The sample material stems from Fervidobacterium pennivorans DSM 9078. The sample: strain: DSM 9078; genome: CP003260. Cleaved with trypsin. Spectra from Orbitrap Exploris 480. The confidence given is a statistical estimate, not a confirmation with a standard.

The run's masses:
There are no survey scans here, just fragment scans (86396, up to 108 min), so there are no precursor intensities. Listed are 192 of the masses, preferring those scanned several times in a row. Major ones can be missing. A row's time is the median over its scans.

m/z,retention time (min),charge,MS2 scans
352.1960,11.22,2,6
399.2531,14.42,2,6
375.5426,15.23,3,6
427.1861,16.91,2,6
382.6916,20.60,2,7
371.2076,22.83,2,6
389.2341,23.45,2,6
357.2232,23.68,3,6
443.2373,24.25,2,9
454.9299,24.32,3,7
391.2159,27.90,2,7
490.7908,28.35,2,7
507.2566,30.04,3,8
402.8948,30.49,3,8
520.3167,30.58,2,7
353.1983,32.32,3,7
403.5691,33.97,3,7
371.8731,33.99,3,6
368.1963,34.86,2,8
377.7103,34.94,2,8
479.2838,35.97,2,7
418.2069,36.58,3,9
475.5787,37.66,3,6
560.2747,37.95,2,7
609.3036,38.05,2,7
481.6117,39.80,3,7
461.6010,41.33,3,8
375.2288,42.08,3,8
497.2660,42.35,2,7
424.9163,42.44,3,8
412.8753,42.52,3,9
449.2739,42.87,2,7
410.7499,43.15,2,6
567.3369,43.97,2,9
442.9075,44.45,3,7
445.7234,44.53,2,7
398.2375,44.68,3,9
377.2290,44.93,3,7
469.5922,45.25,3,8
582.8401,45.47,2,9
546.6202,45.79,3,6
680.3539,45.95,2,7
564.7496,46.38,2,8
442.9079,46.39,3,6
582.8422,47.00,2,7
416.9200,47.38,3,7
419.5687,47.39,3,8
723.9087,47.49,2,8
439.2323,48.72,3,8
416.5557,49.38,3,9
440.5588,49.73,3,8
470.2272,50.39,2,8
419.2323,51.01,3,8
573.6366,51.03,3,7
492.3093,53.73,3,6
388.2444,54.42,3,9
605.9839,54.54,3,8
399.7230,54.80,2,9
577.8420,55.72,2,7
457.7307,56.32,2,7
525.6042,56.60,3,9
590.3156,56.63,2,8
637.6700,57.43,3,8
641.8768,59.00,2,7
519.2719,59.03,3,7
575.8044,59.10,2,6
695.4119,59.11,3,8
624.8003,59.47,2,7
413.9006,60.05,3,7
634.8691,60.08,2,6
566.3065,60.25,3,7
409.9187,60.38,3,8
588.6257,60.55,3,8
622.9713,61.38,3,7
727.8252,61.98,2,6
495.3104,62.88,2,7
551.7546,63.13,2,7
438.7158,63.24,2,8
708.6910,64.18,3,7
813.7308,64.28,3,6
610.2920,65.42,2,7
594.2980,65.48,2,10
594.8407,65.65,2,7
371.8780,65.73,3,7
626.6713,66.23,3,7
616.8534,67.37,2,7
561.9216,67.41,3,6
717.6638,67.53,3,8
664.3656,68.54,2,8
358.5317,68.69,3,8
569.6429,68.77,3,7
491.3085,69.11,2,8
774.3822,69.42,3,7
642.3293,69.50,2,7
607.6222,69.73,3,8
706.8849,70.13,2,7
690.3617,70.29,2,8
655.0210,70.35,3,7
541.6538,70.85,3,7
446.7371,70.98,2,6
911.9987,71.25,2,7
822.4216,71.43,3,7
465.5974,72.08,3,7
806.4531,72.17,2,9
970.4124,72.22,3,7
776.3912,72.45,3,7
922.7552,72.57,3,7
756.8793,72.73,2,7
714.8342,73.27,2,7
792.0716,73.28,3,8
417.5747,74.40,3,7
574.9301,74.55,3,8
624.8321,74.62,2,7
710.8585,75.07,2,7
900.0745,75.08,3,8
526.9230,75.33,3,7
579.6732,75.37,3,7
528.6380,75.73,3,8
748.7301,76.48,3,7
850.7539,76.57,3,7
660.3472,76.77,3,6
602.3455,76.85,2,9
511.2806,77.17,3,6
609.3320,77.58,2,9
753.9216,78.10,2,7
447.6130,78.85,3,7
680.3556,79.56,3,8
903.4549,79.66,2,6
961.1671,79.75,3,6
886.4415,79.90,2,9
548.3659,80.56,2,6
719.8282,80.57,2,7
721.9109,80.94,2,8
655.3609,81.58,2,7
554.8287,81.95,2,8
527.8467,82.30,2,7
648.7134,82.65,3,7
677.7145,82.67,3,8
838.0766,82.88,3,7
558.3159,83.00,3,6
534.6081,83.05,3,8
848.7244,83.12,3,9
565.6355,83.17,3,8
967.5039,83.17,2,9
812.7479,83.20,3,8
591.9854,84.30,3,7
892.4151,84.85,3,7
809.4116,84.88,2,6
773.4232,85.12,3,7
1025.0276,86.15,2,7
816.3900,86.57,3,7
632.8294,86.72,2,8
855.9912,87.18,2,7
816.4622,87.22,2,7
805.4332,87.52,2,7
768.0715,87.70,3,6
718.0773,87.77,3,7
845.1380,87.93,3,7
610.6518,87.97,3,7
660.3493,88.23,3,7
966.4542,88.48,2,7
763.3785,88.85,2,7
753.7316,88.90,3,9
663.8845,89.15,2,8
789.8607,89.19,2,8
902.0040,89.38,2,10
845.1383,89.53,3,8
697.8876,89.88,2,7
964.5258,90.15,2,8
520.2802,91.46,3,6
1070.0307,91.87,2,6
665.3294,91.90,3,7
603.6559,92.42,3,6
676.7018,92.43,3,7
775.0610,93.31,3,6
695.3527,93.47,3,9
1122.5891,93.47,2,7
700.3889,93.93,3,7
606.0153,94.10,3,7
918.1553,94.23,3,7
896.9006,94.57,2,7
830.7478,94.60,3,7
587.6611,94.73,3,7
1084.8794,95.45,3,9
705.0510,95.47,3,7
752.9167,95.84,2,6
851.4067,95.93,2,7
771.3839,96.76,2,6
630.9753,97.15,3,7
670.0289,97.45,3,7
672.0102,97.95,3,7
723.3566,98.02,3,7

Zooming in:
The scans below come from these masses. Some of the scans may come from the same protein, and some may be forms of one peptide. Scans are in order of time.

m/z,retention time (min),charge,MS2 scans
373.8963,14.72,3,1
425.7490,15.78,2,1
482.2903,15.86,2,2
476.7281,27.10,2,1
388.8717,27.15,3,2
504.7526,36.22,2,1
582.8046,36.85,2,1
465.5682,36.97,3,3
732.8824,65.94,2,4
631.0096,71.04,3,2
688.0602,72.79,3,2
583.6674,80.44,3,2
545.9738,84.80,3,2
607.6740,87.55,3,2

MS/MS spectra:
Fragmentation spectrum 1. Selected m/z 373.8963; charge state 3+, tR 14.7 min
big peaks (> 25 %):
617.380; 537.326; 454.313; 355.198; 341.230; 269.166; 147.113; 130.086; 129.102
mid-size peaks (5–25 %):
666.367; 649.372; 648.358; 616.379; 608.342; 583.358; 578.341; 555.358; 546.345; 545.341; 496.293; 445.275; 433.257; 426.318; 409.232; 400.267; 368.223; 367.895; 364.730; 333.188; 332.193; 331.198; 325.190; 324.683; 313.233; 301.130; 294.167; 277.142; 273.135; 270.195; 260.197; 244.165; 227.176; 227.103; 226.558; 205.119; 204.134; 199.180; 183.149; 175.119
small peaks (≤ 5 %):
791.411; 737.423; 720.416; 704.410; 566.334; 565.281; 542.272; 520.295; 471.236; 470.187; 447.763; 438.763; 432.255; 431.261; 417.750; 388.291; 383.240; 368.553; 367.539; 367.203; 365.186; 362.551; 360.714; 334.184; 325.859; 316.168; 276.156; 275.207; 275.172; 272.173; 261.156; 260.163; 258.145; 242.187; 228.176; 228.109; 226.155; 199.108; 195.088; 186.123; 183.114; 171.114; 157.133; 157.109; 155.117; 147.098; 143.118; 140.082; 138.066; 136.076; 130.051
Fragment assignments:
m/z 129.102: y1-H2O
m/z 130.086: y1-NH3
m/z 147.113: y1
m/z 226.155: y2-H2O
m/z 244.165: y2
m/z 269.166: y4++
m/z 270.195: b2
m/z 313.233: a3
m/z 324.683: y5-H2O++
m/z 341.230: b3
m/z 360.714: b6++
m/z 367.895: p-H2O+++
m/z 368.223: p-NH3+++
m/z 383.240: y3-NH3
m/z 400.267: y3
m/z 426.318: a4
m/z 438.763: b7++
m/z 454.313: b4
m/z 520.295: y4-NH3
m/z 537.326: y4
m/z 555.358: a5
m/z 566.334: b5-NH3
m/z 583.358: b5
m/z 648.358: y5-H2O
m/z 666.367: y5
m/z 720.416: b6
Matches:
1) RLALEHRPK (99%)
Protein: Serine hydroxymethyltransferase (glyA, H9UAC1)

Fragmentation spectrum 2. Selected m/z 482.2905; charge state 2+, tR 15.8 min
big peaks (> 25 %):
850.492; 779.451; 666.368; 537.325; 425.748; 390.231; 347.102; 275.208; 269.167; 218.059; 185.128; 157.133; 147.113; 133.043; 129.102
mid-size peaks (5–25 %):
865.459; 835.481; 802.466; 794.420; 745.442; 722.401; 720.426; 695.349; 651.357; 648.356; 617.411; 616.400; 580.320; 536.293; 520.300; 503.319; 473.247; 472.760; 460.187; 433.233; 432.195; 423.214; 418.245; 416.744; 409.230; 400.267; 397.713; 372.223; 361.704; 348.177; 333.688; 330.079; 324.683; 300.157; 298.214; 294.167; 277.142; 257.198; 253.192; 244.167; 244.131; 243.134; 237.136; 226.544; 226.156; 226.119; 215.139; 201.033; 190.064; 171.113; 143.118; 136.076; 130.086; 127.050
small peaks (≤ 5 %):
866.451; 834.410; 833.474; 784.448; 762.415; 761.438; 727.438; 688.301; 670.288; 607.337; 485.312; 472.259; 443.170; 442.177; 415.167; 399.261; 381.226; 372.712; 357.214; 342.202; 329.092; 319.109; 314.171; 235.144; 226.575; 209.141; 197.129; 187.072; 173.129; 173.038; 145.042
Compared with scan 1, this peptide measures about 156.10 Da lighter. Recurring here: scan 1's y1, y2, y3, y4, y4++ and y5. Moved by the same mass: scan 1's b3 to 185.128 (b2 here), b4 to 298.214 (b3 here).
Fragment assignments:
m/z 129.102: y1-H2O
m/z 130.086: y1-NH3
m/z 147.113: y1
m/z 157.133: a2
m/z 185.128: b2
m/z 215.139: internal LE-CO
m/z 226.156: y2-H2O
m/z 243.134: internal LE
m/z 244.167: y2
m/z 269.167: y4++
m/z 294.167: internal HR
m/z 298.214: b3
m/z 314.171: internal ALE
m/z 324.683: y5-H2O++
m/z 333.688: y5++
m/z 381.226: y6-H2O++
m/z 390.231: y6++
m/z 400.267: y3
m/z 416.744: y7-H2O++
m/z 425.748: y7++
m/z 520.300: y4-NH3
m/z 536.293: internal LEHR
m/z 537.325: y4
m/z 648.356: y5-H2O
m/z 666.368: y5
m/z 761.438: y6-H2O
m/z 779.451: y6
m/z 850.492: y7
Matches:
1) LALEHRPK (99%)
Protein: Serine hydroxymethyltransferase (glyA, H9UAC1)

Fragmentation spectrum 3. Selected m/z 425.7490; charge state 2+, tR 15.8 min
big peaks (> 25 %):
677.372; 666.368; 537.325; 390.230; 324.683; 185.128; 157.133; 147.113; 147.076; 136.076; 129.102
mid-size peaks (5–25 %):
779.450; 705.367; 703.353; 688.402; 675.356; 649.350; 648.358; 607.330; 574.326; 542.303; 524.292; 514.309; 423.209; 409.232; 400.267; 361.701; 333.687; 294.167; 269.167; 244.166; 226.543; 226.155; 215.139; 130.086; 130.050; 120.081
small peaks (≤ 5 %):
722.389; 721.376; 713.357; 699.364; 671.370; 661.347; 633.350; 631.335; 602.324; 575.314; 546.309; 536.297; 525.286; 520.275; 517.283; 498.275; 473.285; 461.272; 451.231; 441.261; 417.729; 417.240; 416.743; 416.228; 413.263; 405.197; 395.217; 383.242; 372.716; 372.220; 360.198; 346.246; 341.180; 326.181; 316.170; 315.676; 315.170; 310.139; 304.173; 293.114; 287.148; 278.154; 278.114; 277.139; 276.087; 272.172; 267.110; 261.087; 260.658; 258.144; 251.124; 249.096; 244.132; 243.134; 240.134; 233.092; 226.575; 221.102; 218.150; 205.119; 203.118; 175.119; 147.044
Relative to scan 2, the neutral mass is about 113.08 Da lighter. Recurring here: that scan's y2, y3, y4, y4++, y5, y5++, y6 and y6++. Shifted by that mass: that scan's b3 to 185.128 (b2 here).
Fragment assignments:
m/z 129.102: y1-H2O
m/z 130.086: y1-NH3
m/z 147.113: y1
m/z 157.133: a2
m/z 185.128: b2
m/z 215.139: internal LE-CO
m/z 226.155: y2-H2O
m/z 243.134: internal LE
m/z 244.166: y2
m/z 249.096: internal EH-H2O
m/z 267.110: internal EH
m/z 269.167: y4++
m/z 294.167: internal HR
m/z 304.173: b5++
m/z 324.683: y5-H2O++
m/z 333.687: y5++
m/z 383.242: y3-NH3
m/z 390.230: y6++
m/z 400.267: y3
m/z 405.197: internal EHR-H2O
m/z 416.743: p-H2O++
m/z 423.209: internal EHR
m/z 451.231: b4
m/z 536.297: internal LEHR
m/z 537.325: y4
m/z 607.330: b5
m/z 648.358: y5-H2O
m/z 666.368: y5
m/z 779.450: y6
Matches:
1) ALEHRPK (99%)
Protein: Serine hydroxymethyltransferase (glyA, H9UAC1)

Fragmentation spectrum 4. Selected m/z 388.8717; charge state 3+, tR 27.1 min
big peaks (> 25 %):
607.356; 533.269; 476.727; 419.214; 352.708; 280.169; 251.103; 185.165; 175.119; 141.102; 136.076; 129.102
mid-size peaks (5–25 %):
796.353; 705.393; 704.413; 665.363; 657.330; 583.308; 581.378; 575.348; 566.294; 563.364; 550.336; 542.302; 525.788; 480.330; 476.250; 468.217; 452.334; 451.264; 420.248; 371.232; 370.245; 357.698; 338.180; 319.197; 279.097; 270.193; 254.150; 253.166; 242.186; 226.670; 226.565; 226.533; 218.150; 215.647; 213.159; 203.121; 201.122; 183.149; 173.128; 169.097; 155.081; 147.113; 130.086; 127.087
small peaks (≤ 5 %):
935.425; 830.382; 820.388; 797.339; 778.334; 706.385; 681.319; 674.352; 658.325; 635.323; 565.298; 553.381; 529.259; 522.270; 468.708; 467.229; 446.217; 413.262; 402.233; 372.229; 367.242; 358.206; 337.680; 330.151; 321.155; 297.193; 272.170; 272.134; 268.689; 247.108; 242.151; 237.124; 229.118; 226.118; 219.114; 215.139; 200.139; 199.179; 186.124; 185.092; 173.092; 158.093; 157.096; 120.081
Fragment assignments:
m/z 136.076: Y immonium
m/z 158.093: y1-NH3
m/z 175.119: y1
m/z 185.165: a2
m/z 213.159: b2
m/z 215.647: y3++
m/z 280.169: y4++
m/z 337.680: y5++
m/z 413.262: y3-NH3
m/z 419.214: y6++
m/z 468.217: y7-NH3++
m/z 476.727: y7++
m/z 533.269: y8++
m/z 542.302: y4-NH3
m/z 657.330: y5-NH3
m/z 674.352: y5
m/z 820.388: y6-NH3
m/z 935.425: y7-NH3
Matches:
1) VIDYDEVRR (99%)
Protein: Serine hydroxymethyltransferase (glyA, H9UAC1)
Probably mixed in: APGVIYR [z=2] - b2 169.097, b3 226.118, y2 338.180, y3 451.264, y4 550.336, y5 607.356, y6 704.413

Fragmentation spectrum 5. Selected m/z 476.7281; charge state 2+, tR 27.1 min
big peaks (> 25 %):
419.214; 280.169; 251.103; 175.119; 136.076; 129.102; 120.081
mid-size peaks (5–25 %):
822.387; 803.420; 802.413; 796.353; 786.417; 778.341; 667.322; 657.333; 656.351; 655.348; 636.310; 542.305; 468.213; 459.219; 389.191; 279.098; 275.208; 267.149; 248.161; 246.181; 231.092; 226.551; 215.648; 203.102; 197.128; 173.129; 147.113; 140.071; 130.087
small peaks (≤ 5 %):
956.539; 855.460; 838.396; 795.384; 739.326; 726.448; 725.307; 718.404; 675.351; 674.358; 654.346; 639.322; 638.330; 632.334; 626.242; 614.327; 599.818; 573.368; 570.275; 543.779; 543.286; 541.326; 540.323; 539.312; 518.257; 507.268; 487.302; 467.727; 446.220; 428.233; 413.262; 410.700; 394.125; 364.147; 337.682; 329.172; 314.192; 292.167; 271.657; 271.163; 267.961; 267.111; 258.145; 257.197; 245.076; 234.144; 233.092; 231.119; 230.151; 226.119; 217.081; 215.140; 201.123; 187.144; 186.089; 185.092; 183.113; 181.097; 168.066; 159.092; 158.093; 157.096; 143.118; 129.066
Compared with scan 4, the neutral mass is about 212.15 Da lighter. The peaks in common include scan 4's y1, y4++, y5, y5++ and y6++.
Fragment assignments:
m/z 136.076: Y immonium
m/z 158.093: y1-NH3
m/z 175.119: y1
m/z 251.103: a2
m/z 271.163: y4-H2O++
m/z 271.657: y4-NH3++
m/z 279.098: b2
m/z 280.169: y4++
m/z 314.192: y2-NH3
m/z 329.172: y5-NH3++
m/z 337.682: y5++
m/z 394.125: b3
m/z 410.700: y6-NH3++
m/z 413.262: y3-NH3
m/z 419.214: y6++
m/z 467.727: p-H2O++
m/z 468.213: p-NH3++
m/z 541.326: y4-H2O
m/z 542.305: y4-NH3
m/z 656.351: y5-H2O
m/z 657.333: y5-NH3
m/z 674.358: y5
m/z 778.341: b6
Matches:
1) DYDEVRR (90%)
Protein: Serine hydroxymethyltransferase (glyA, H9UAC1)

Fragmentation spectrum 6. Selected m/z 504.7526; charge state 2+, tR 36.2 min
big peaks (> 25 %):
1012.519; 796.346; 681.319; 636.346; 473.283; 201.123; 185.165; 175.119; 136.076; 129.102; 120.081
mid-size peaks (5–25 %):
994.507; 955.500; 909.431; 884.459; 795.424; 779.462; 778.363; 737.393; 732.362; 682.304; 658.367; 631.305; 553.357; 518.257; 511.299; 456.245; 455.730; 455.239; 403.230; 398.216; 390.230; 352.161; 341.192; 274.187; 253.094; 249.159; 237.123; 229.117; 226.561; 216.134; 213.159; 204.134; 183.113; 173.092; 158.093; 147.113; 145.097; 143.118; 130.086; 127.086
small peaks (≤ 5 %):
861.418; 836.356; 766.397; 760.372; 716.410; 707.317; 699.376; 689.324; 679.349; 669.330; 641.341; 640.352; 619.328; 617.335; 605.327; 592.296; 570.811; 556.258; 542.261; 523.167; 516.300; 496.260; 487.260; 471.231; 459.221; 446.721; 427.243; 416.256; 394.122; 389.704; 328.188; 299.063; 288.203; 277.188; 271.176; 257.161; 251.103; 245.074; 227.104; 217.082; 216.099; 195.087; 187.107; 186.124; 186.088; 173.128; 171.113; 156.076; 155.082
Compared with scan 4, the neutral mass is about 156.10 Da lighter. The peaks in common include scan 4's b2 and y1. Moved by the same mass: that scan's y5 to 518.257 (y4 here).
Fragment assignments:
m/z 136.076: Y immonium
m/z 158.093: y1-NH3
m/z 175.119: y1
m/z 185.165: a2
m/z 213.159: b2
m/z 257.161: y2-NH3
m/z 274.187: y2
m/z 328.188: b3
m/z 394.122: internal DYD
m/z 403.230: y3
m/z 518.257: y4
m/z 523.167: internal DYDE
m/z 681.319: y5
m/z 796.346: y6
m/z 909.431: y7
Matches:
1) VIDYDEVR (99%)
Protein: Serine hydroxymethyltransferase (glyA, H9UAC1)
Probably mixed in: ATDSKGAFTYGQLR [z=3] - b2 173.092, y2 288.203, y4 473.283, b7 631.305, y5 636.346, y6 737.393, y7 884.459, y8 955.500, y9 1012.519

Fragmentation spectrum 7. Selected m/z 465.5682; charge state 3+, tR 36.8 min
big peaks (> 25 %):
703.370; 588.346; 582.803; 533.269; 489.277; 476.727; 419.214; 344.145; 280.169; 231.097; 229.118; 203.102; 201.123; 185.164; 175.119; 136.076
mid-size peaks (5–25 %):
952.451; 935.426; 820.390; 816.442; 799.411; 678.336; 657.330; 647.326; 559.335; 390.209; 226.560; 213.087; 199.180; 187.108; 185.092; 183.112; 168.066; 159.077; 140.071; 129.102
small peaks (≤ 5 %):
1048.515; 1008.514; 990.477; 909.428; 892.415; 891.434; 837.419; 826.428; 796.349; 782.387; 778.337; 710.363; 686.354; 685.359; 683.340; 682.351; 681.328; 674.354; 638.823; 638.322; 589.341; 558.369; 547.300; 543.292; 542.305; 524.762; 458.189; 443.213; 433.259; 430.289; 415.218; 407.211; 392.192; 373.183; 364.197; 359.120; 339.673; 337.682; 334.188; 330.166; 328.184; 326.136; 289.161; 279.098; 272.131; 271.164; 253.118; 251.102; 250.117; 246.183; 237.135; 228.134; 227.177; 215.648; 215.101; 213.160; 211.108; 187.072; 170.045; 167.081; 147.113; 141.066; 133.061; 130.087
Against scan 4, this peptide measures about 230.09 Da heavier. The peaks in common include scan 4's y1, y3++, y4++, y5, y5++, y6++, y7++ and y8++.
Fragment assignments:
m/z 136.076: Y immonium
m/z 175.119: y1
m/z 185.164: internal VI-CO
m/z 201.123: internal EV-CO
m/z 203.102: a2
m/z 211.108: internal EV-H2O
m/z 213.087: b2-H2O
m/z 213.160: internal VI
m/z 215.648: y3++
m/z 229.118: internal EV
m/z 231.097: b2
m/z 251.102: internal DY-CO
m/z 271.164: y4-H2O++
m/z 279.098: internal DY
m/z 280.169: y4++
m/z 326.136: internal DEV-H2O
m/z 328.184: internal VID
m/z 330.166: b3
m/z 337.682: y5++
m/z 344.145: internal DEV
m/z 419.214: y6++
m/z 430.289: y3
m/z 476.727: y7++
m/z 524.762: y8-NH3++
m/z 533.269: y8++
m/z 542.305: y4-NH3
m/z 559.335: y4
m/z 582.803: y9++
m/z 638.322: y10-H2O++
m/z 638.823: y10-H2O++ M+1
m/z 647.326: y10++
m/z 657.330: y5-NH3
m/z 674.354: y5
m/z 820.390: y6-NH3
m/z 837.419: y6
m/z 935.426: y7-NH3
m/z 952.451: y7
m/z 1048.515: y8-NH3
Matches:
1) TEVIDYDEVRR (99%)
Protein: Serine hydroxymethyltransferase (glyA, H9UAC1)

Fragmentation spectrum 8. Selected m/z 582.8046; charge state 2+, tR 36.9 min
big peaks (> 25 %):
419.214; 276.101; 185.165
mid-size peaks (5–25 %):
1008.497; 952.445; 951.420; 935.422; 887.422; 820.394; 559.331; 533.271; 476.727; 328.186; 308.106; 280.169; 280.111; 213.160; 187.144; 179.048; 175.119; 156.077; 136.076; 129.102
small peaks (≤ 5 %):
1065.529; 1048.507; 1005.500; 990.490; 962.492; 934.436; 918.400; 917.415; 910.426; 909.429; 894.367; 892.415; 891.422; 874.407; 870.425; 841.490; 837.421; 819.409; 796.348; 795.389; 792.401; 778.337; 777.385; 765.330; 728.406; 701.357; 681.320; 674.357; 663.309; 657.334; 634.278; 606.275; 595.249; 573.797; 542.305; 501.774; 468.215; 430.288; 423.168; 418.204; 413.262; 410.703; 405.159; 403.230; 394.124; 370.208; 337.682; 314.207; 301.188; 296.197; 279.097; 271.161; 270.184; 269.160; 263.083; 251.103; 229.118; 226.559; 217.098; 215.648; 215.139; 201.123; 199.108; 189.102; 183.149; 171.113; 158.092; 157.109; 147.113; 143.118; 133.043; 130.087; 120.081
The same neutral mass as scan 4, at another charge, but 10 min later. Recurring here: scan 4's b2, y1, y4++, y5, y5++, y6++, y7++ and y8++.
Fragment assignments:
m/z 136.076: Y immonium
m/z 157.109: y1-H2O
m/z 158.092: y1-NH3
m/z 175.119: y1
m/z 185.165: a2
m/z 201.123: internal ID-CO
m/z 213.160: b2
m/z 229.118: internal ID
m/z 251.103: internal DY-CO
m/z 271.161: y4-H2O++
m/z 279.097: internal DY
m/z 280.169: y4++
m/z 328.186: b3
m/z 337.682: y5++
m/z 394.124: internal DYD
m/z 410.703: y6-NH3++
m/z 413.262: y3-NH3
m/z 419.214: y6++
m/z 430.288: y3
m/z 468.215: y7-NH3++
m/z 476.727: y7++
m/z 533.271: y8++
m/z 542.305: y4-NH3
m/z 559.331: y4
m/z 573.797: p-H2O++
m/z 606.275: b5
m/z 657.334: y5-NH3
m/z 674.357: y5
m/z 819.409: y6-H2O
m/z 820.394: y6-NH3
m/z 837.421: y6
m/z 934.436: y7-H2O
m/z 935.422: y7-NH3
m/z 952.445: y7
m/z 962.492: a8
m/z 990.490: b8
m/z 1048.507: y8-NH3
m/z 1065.529: y8
Matches:
1) VIDYDEVRR (99%)
Protein: Serine hydroxymethyltransferase (glyA, H9UAC1)

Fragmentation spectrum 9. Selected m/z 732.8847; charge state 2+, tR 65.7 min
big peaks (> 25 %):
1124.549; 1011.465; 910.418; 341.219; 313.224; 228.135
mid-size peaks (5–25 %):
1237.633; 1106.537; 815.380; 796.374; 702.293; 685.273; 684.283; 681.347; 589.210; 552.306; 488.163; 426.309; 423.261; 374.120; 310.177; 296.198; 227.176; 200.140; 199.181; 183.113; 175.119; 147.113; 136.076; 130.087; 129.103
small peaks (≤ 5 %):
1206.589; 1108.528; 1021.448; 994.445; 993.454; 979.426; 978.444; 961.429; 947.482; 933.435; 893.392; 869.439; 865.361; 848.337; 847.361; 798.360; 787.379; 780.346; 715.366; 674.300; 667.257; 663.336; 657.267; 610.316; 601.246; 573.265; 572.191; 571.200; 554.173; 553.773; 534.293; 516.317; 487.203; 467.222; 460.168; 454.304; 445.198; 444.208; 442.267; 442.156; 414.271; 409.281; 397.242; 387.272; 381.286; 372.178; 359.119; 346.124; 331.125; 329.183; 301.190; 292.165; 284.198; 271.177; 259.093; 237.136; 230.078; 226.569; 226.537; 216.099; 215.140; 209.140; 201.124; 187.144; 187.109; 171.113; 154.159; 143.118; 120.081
Fragment assignments:
m/z 129.103: y1-H2O
m/z 130.087: y1-NH3
m/z 136.076: Y immonium
m/z 143.118: internal GL-CO
m/z 147.113: y1
m/z 171.113: internal GL
m/z 187.144: internal LT-CO
m/z 199.181: internal LI-CO
m/z 200.140: a3
m/z 215.140: internal LT
m/z 216.099: internal TN
m/z 227.176: internal LI
m/z 228.135: b3
m/z 230.078: internal ND
m/z 259.093: internal EE
m/z 284.198: internal GLI
m/z 292.165: y2-H2O
m/z 310.177: y2
m/z 313.224: a4
m/z 329.183: internal LTN
m/z 331.125: internal TND
m/z 341.219: b4
m/z 359.119: internal NDE
m/z 372.178: internal EEI
m/z 374.120: internal DEE
m/z 423.261: y3
m/z 426.309: a5
m/z 442.267: internal ILTN
m/z 444.208: internal LTND
m/z 454.304: b5
m/z 460.168: internal TNDE
m/z 487.203: internal DEEI
m/z 488.163: internal NDEE
m/z 534.293: y4-H2O
m/z 552.306: y4
m/z 553.773: y9-H2O++
m/z 610.316: y10-H2O++
m/z 663.336: y5-H2O
m/z 681.347: y5
m/z 796.374: y6
m/z 893.392: y7-NH3
m/z 910.418: y7
m/z 993.454: y8-H2O
m/z 994.445: y8-NH3
m/z 1011.465: y8
m/z 1106.537: y9-H2O
m/z 1124.549: y9
m/z 1237.633: y10
Matches:
1) GGLILTNDEEIYK (50%)
2) GGLILTNDEELYK (50%)
Protein: Serine hydroxymethyltransferase (glyA, H9UAC1)

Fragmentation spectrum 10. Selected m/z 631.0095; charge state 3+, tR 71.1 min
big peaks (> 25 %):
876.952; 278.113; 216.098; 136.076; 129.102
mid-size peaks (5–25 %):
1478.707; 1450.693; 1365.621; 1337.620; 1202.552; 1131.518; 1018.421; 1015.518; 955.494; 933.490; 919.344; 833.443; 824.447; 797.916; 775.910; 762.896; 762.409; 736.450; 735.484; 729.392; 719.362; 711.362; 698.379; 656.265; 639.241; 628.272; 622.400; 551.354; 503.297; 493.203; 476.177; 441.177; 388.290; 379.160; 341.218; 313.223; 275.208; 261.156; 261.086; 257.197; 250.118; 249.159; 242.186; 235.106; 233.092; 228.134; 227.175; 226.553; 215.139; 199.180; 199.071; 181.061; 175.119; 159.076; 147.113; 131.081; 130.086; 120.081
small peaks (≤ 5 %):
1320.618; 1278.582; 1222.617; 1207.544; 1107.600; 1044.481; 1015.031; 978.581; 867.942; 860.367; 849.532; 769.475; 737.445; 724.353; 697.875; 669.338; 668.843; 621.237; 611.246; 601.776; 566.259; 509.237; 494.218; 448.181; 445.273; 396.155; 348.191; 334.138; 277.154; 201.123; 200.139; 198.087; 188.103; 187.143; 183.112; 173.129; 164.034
Fragment assignments:
m/z 129.102: y1-H2O
m/z 130.086: y1-NH3
m/z 131.081: y2++
m/z 136.076: Y immonium
m/z 147.113: y1
m/z 200.139: a3
m/z 228.134: b3
m/z 261.156: y2
m/z 313.223: a4
m/z 341.218: b4
m/z 445.273: y4
m/z 668.843: y11++
m/z 719.362: y12++
m/z 775.910: y13++
m/z 849.532: y7
m/z 978.581: y8
m/z 1107.600: y9
m/z 1222.617: y10
Matches:
1) GGLILTNDEEIYKAINK (50%)
2) GGLILTNDEELYKAINK (50%)
Protein: Serine hydroxymethyltransferase (glyA, H9UAC1)

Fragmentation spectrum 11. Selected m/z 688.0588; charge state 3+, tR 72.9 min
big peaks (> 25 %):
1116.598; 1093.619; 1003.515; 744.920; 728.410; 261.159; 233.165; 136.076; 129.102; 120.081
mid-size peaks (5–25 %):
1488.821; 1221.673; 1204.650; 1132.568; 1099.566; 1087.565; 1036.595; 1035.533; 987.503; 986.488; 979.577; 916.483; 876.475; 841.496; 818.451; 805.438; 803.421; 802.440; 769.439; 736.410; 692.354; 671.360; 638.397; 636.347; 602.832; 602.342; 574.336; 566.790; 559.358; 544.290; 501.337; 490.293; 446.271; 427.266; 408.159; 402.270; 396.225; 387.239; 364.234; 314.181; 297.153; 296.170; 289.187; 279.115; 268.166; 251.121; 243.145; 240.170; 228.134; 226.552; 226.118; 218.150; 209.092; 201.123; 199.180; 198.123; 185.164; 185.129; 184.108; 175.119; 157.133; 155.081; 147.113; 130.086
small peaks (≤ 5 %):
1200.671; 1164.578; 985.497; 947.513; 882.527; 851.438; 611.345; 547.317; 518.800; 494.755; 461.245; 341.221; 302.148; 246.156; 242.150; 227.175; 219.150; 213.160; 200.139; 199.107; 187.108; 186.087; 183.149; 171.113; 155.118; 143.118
Fragment assignments:
m/z 120.081: F immonium
m/z 129.102: y1-H2O
m/z 130.086: y1-NH3
m/z 147.113: y1
m/z 200.139: y2-H2O
m/z 201.123: y2-NH3
m/z 218.150: y2
m/z 226.118: b2-NH3
m/z 243.145: b2
m/z 268.166: internal PGI
m/z 289.187: y3
m/z 296.170: b3-H2O
m/z 297.153: b3-NH3
m/z 302.148: internal FPG
m/z 314.181: b3
m/z 396.225: internal PGIQ
m/z 402.270: y4
m/z 427.266: b4
m/z 490.293: y9++
m/z 501.337: y5
m/z 518.800: y10++
m/z 547.317: y11++
m/z 574.336: b5
m/z 602.832: y12-NH3++
m/z 611.345: y12++
m/z 638.397: y6
m/z 728.410: b7
m/z 736.410: y15-NH3++
m/z 744.920: y15++
m/z 769.439: y7
m/z 818.451: y16++
m/z 841.496: b8
m/z 882.527: y8
m/z 979.577: y9
m/z 1036.595: y10
m/z 1093.619: y11
m/z 1204.650: y12-NH3
m/z 1221.673: y12
m/z 1488.821: y15
Matches:
1) NKAIFPGIQGGPLMHVIAAK (99%)
Protein: Serine hydroxymethyltransferase (glyA, H9UAC1)

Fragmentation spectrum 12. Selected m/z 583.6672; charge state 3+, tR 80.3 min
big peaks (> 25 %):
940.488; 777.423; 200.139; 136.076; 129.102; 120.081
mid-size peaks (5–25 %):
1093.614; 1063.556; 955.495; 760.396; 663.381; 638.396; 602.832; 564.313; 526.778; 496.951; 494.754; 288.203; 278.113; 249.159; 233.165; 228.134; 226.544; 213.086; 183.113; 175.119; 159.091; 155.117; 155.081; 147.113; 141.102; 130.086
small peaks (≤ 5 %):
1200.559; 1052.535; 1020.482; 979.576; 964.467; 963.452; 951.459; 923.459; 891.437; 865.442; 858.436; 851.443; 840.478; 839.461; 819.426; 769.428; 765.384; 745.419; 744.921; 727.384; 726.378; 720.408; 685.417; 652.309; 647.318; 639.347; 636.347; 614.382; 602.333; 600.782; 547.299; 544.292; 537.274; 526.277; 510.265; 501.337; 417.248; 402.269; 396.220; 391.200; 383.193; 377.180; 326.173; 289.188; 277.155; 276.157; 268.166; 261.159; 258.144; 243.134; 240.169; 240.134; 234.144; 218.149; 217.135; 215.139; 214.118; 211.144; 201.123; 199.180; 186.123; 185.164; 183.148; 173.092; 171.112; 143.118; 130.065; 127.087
Relative to scan 11, the neutral mass is about 313.17 Da lighter. The peaks in common include that scan's y3, y4, y5, y6, y7, y9, y11 and y15++. Moved by the same mass: that scan's b5 to 261.159 (b2 here).
Fragment assignments:
m/z 120.081: F immonium
m/z 129.102: y1-H2O
m/z 130.086: y1-NH3
m/z 147.113: y1
m/z 200.139: y2-H2O
m/z 201.123: y2-NH3
m/z 218.149: y2
m/z 233.165: a2
m/z 261.159: b2
m/z 289.188: y3
m/z 402.269: y4
m/z 496.951: y15+++
m/z 501.337: y5
m/z 602.832: y12-NH3++
m/z 638.396: y6
m/z 639.347: b6-NH3
m/z 744.921: y15++
m/z 745.419: y15++ M+1
m/z 769.428: y7
m/z 979.576: y9
m/z 1093.614: y11
Matches:
1) IFPGIQGGPLMHVIAAK (99%)
Protein: Serine hydroxymethyltransferase (glyA, H9UAC1)

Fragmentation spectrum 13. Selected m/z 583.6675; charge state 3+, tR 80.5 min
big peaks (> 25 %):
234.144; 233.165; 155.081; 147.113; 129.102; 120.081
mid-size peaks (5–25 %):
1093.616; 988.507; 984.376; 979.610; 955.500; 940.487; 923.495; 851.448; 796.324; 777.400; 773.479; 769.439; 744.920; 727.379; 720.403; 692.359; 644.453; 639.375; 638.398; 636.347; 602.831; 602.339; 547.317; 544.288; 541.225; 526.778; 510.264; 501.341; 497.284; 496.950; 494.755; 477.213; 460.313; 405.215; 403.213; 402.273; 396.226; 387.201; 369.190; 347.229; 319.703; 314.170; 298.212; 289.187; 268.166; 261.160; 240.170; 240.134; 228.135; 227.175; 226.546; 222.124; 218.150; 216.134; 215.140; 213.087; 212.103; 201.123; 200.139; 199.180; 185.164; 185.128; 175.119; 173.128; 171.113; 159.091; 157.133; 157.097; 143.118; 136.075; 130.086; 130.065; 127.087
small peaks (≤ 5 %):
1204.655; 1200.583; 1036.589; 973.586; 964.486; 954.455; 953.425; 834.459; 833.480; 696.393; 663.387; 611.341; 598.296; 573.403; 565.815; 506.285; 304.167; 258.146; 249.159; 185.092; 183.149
Same precursor as scan 12 and at about the same time. Shared peaks include that scan's y3, y4, y5, y6, y7, y11, y15++ and y15+++.
Fragment assignments:
m/z 120.081: F immonium
m/z 129.102: y1-H2O
m/z 130.086: y1-NH3
m/z 147.113: y1
m/z 200.139: y2-H2O
m/z 201.123: y2-NH3
m/z 212.103: internal GGP
m/z 218.150: y2
m/z 233.165: a2
m/z 261.160: b2
m/z 268.166: internal PGI
m/z 289.187: y3
m/z 319.703: y6++
m/z 396.226: internal PGIQ
m/z 402.273: y4
m/z 496.950: y15+++
m/z 497.284: y15+++ M+1
m/z 501.341: y5
m/z 510.264: internal PGIQGG
m/z 547.317: y11++
m/z 602.831: y12-NH3++
m/z 611.341: y12++
m/z 638.398: y6
m/z 696.393: y14++
m/z 744.920: y15++
m/z 769.439: y7
m/z 1036.589: y10
m/z 1093.616: y11
m/z 1204.655: y12-NH3
Matches:
1) IFPGIQGGPLMHVIAAK (99%)
Protein: Serine hydroxymethyltransferase (glyA, H9UAC1)

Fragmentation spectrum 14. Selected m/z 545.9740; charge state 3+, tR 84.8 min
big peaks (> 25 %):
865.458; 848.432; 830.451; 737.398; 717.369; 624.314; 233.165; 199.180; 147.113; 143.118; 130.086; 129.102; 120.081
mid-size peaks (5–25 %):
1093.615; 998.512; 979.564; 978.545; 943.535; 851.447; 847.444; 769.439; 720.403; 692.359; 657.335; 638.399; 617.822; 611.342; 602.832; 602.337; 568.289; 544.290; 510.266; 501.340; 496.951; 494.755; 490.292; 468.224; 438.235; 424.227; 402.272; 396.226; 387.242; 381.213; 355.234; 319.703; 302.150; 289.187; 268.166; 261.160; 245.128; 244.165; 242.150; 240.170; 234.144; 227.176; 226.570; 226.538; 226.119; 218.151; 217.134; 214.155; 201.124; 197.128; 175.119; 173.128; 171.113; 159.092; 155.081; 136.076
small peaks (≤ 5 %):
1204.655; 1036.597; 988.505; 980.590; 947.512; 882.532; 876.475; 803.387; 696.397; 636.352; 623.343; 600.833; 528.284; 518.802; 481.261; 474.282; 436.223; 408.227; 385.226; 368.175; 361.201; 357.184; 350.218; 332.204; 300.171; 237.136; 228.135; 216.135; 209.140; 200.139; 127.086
Relative to scan 12, this peptide measures about 113.08 Da lighter. The peaks in common include scan 12's y2, y3, y4, y5, y6, y7, y11 and y15+++.
Fragment assignments:
m/z 120.081: F immonium
m/z 129.102: y1-H2O
m/z 130.086: y1-NH3
m/z 147.113: y1
m/z 200.139: y2-H2O
m/z 201.124: y2-NH3
m/z 217.134: a2
m/z 218.151: y2
m/z 245.128: b2
m/z 268.166: internal PGI
m/z 289.187: y3
m/z 302.150: b3
m/z 319.703: y6++
m/z 350.218: internal HVI
m/z 355.234: internal VIAA
m/z 368.175: internal MHV
m/z 385.226: y7++
m/z 396.226: internal PGIQ
m/z 402.272: y4
m/z 481.261: internal LMHV
m/z 490.292: y9++
m/z 496.951: y15+++
m/z 501.340: y5
m/z 510.266: internal PGIQGG
m/z 518.802: y10++
m/z 568.289: b11++
m/z 602.832: y12-NH3++
m/z 611.342: y12++
m/z 617.822: b12++
m/z 638.399: y6
m/z 657.335: b7
m/z 696.397: y14++
m/z 769.439: y7
m/z 998.512: b10
m/z 1036.597: y10
m/z 1093.615: y11
m/z 1204.655: y12-NH3
Matches:
1) FPGIQGGPLMHVIAAK (99%)
Protein: Serine hydroxymethyltransferase (glyA, H9UAC1)

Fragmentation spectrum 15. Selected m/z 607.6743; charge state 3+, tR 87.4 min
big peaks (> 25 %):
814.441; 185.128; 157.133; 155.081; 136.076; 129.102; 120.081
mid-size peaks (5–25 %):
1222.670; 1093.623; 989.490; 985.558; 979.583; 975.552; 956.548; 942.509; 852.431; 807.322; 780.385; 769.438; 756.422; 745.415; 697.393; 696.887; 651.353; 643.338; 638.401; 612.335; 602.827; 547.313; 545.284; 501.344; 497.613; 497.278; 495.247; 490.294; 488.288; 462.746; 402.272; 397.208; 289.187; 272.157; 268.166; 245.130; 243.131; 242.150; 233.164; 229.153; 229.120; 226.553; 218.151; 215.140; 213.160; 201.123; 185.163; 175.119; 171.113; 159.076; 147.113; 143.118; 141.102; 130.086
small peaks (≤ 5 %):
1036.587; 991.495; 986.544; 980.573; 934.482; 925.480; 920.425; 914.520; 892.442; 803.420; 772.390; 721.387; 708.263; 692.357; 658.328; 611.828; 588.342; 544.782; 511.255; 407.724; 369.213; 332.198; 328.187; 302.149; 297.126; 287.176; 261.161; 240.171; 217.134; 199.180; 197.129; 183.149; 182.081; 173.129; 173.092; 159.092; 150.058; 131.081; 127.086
Relative to scan 13, the neutral mass is about 72.02 Da heavier. Recurring here: that scan's y3, y4, y5, y6, y7, y10, y11 and y11++.
Fragment assignments:
m/z 120.081: F immonium
m/z 129.102: y1-H2O
m/z 130.086: y1-NH3
m/z 147.113: y1
m/z 157.133: a2
m/z 185.128: b2
m/z 201.123: y2-NH3
m/z 218.151: y2
m/z 268.166: internal PGI
m/z 272.157: y3-NH3
m/z 289.187: y3
m/z 302.149: internal FPG
m/z 332.198: b3
m/z 397.208: internal PGIQ[+0.9840]
m/z 402.272: y4
m/z 490.294: y9++
m/z 497.278: y15+++
m/z 497.613: y15+++ M+1
m/z 501.344: y5
m/z 511.255: internal PGIQ[+0.9840]GG
m/z 547.313: y11++
m/z 611.828: y12++
m/z 612.335: y12++ M+1
m/z 638.401: y6
m/z 696.887: y14++
m/z 697.393: y14++ M+1
m/z 745.415: y15++
m/z 769.438: y7
m/z 979.583: y9
m/z 1036.587: y10
m/z 1093.623: y11
m/z 1222.670: y12
Matches:
1) AIFPGIQ[+0.9840]GGPLMHVIAAK (99%)
Protein: Serine hydroxymethyltransferase (glyA, H9UAC1)

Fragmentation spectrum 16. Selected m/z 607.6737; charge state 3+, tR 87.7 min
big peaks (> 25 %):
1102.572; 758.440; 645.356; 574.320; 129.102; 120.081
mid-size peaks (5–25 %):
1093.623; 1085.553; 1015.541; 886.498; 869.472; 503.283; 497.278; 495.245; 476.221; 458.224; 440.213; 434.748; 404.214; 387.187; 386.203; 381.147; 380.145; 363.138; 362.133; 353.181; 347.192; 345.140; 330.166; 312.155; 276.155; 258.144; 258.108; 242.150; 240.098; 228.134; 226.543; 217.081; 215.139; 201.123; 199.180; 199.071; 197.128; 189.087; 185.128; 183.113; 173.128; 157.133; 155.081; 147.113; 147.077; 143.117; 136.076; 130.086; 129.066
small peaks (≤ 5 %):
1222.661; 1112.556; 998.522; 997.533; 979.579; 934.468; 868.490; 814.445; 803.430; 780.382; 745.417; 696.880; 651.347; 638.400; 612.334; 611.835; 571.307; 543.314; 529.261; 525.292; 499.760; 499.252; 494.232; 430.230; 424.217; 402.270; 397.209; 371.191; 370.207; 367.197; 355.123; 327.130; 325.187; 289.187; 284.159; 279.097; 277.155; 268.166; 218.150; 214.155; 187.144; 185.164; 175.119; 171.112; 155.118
The same precursor as scan 15 and at about the same time. The peaks in common include scan 15's y6, y9, y11, y12, y12++, y14++, y15++ and y15+++.
Fragment assignments:
m/z 120.081: F immonium
m/z 129.102: y1-H2O
m/z 130.086: y1-NH3
m/z 147.113: y1
m/z 157.133: a2
m/z 185.128: b2
m/z 201.123: y2-NH3
m/z 218.150: y2
m/z 289.187: y3
m/z 402.270: y4
m/z 497.278: y15+++
m/z 611.835: y12++
m/z 612.334: y12++ M+1
m/z 638.400: y6
m/z 696.880: y14++
m/z 745.417: y15++
m/z 979.579: y9
m/z 1093.623: y11
m/z 1222.661: y12
Matches:
1) AIFPGIQ[+0.9840]GGPLMHVIAAK (95%)
Protein: Serine hydroxymethyltransferase (glyA, H9UAC1)

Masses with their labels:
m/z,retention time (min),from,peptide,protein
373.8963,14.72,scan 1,RLALEHRPK,glyA
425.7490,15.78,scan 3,ALEHRPK,glyA
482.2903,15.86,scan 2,LALEHRPK,glyA
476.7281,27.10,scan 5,DYDEVRR,glyA
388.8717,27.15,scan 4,VIDYDEVRR,glyA
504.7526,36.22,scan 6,VIDYDEVR,glyA
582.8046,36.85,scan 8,VIDYDEVRR,glyA
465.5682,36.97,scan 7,TEVIDYDEVRR,glyA
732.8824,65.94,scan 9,GGLILTNDEEIYK (I or L uncertain),glyA
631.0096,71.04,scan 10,GGLILTNDEEIYKAINK (I or L uncertain),glyA
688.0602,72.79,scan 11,NKAIFPGIQGGPLMHVIAAK,glyA
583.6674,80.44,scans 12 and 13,IFPGIQGGPLMHVIAAK,glyA
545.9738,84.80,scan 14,FPGIQGGPLMHVIAAK,glyA
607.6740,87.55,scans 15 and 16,AIFPGIQ[+0.9840]GGPLMHVIAAK,glyA

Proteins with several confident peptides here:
- Scans 1, 2, 3, 4, 5, 6, 7, 8, 9, 10, 11, 12, 13, 14, 15 and 16: 13 peptides of Serine hydroxymethyltransferase (glyA, H9UAC1). These scans cover residues 148-166 and 234-268 of its 425 residues.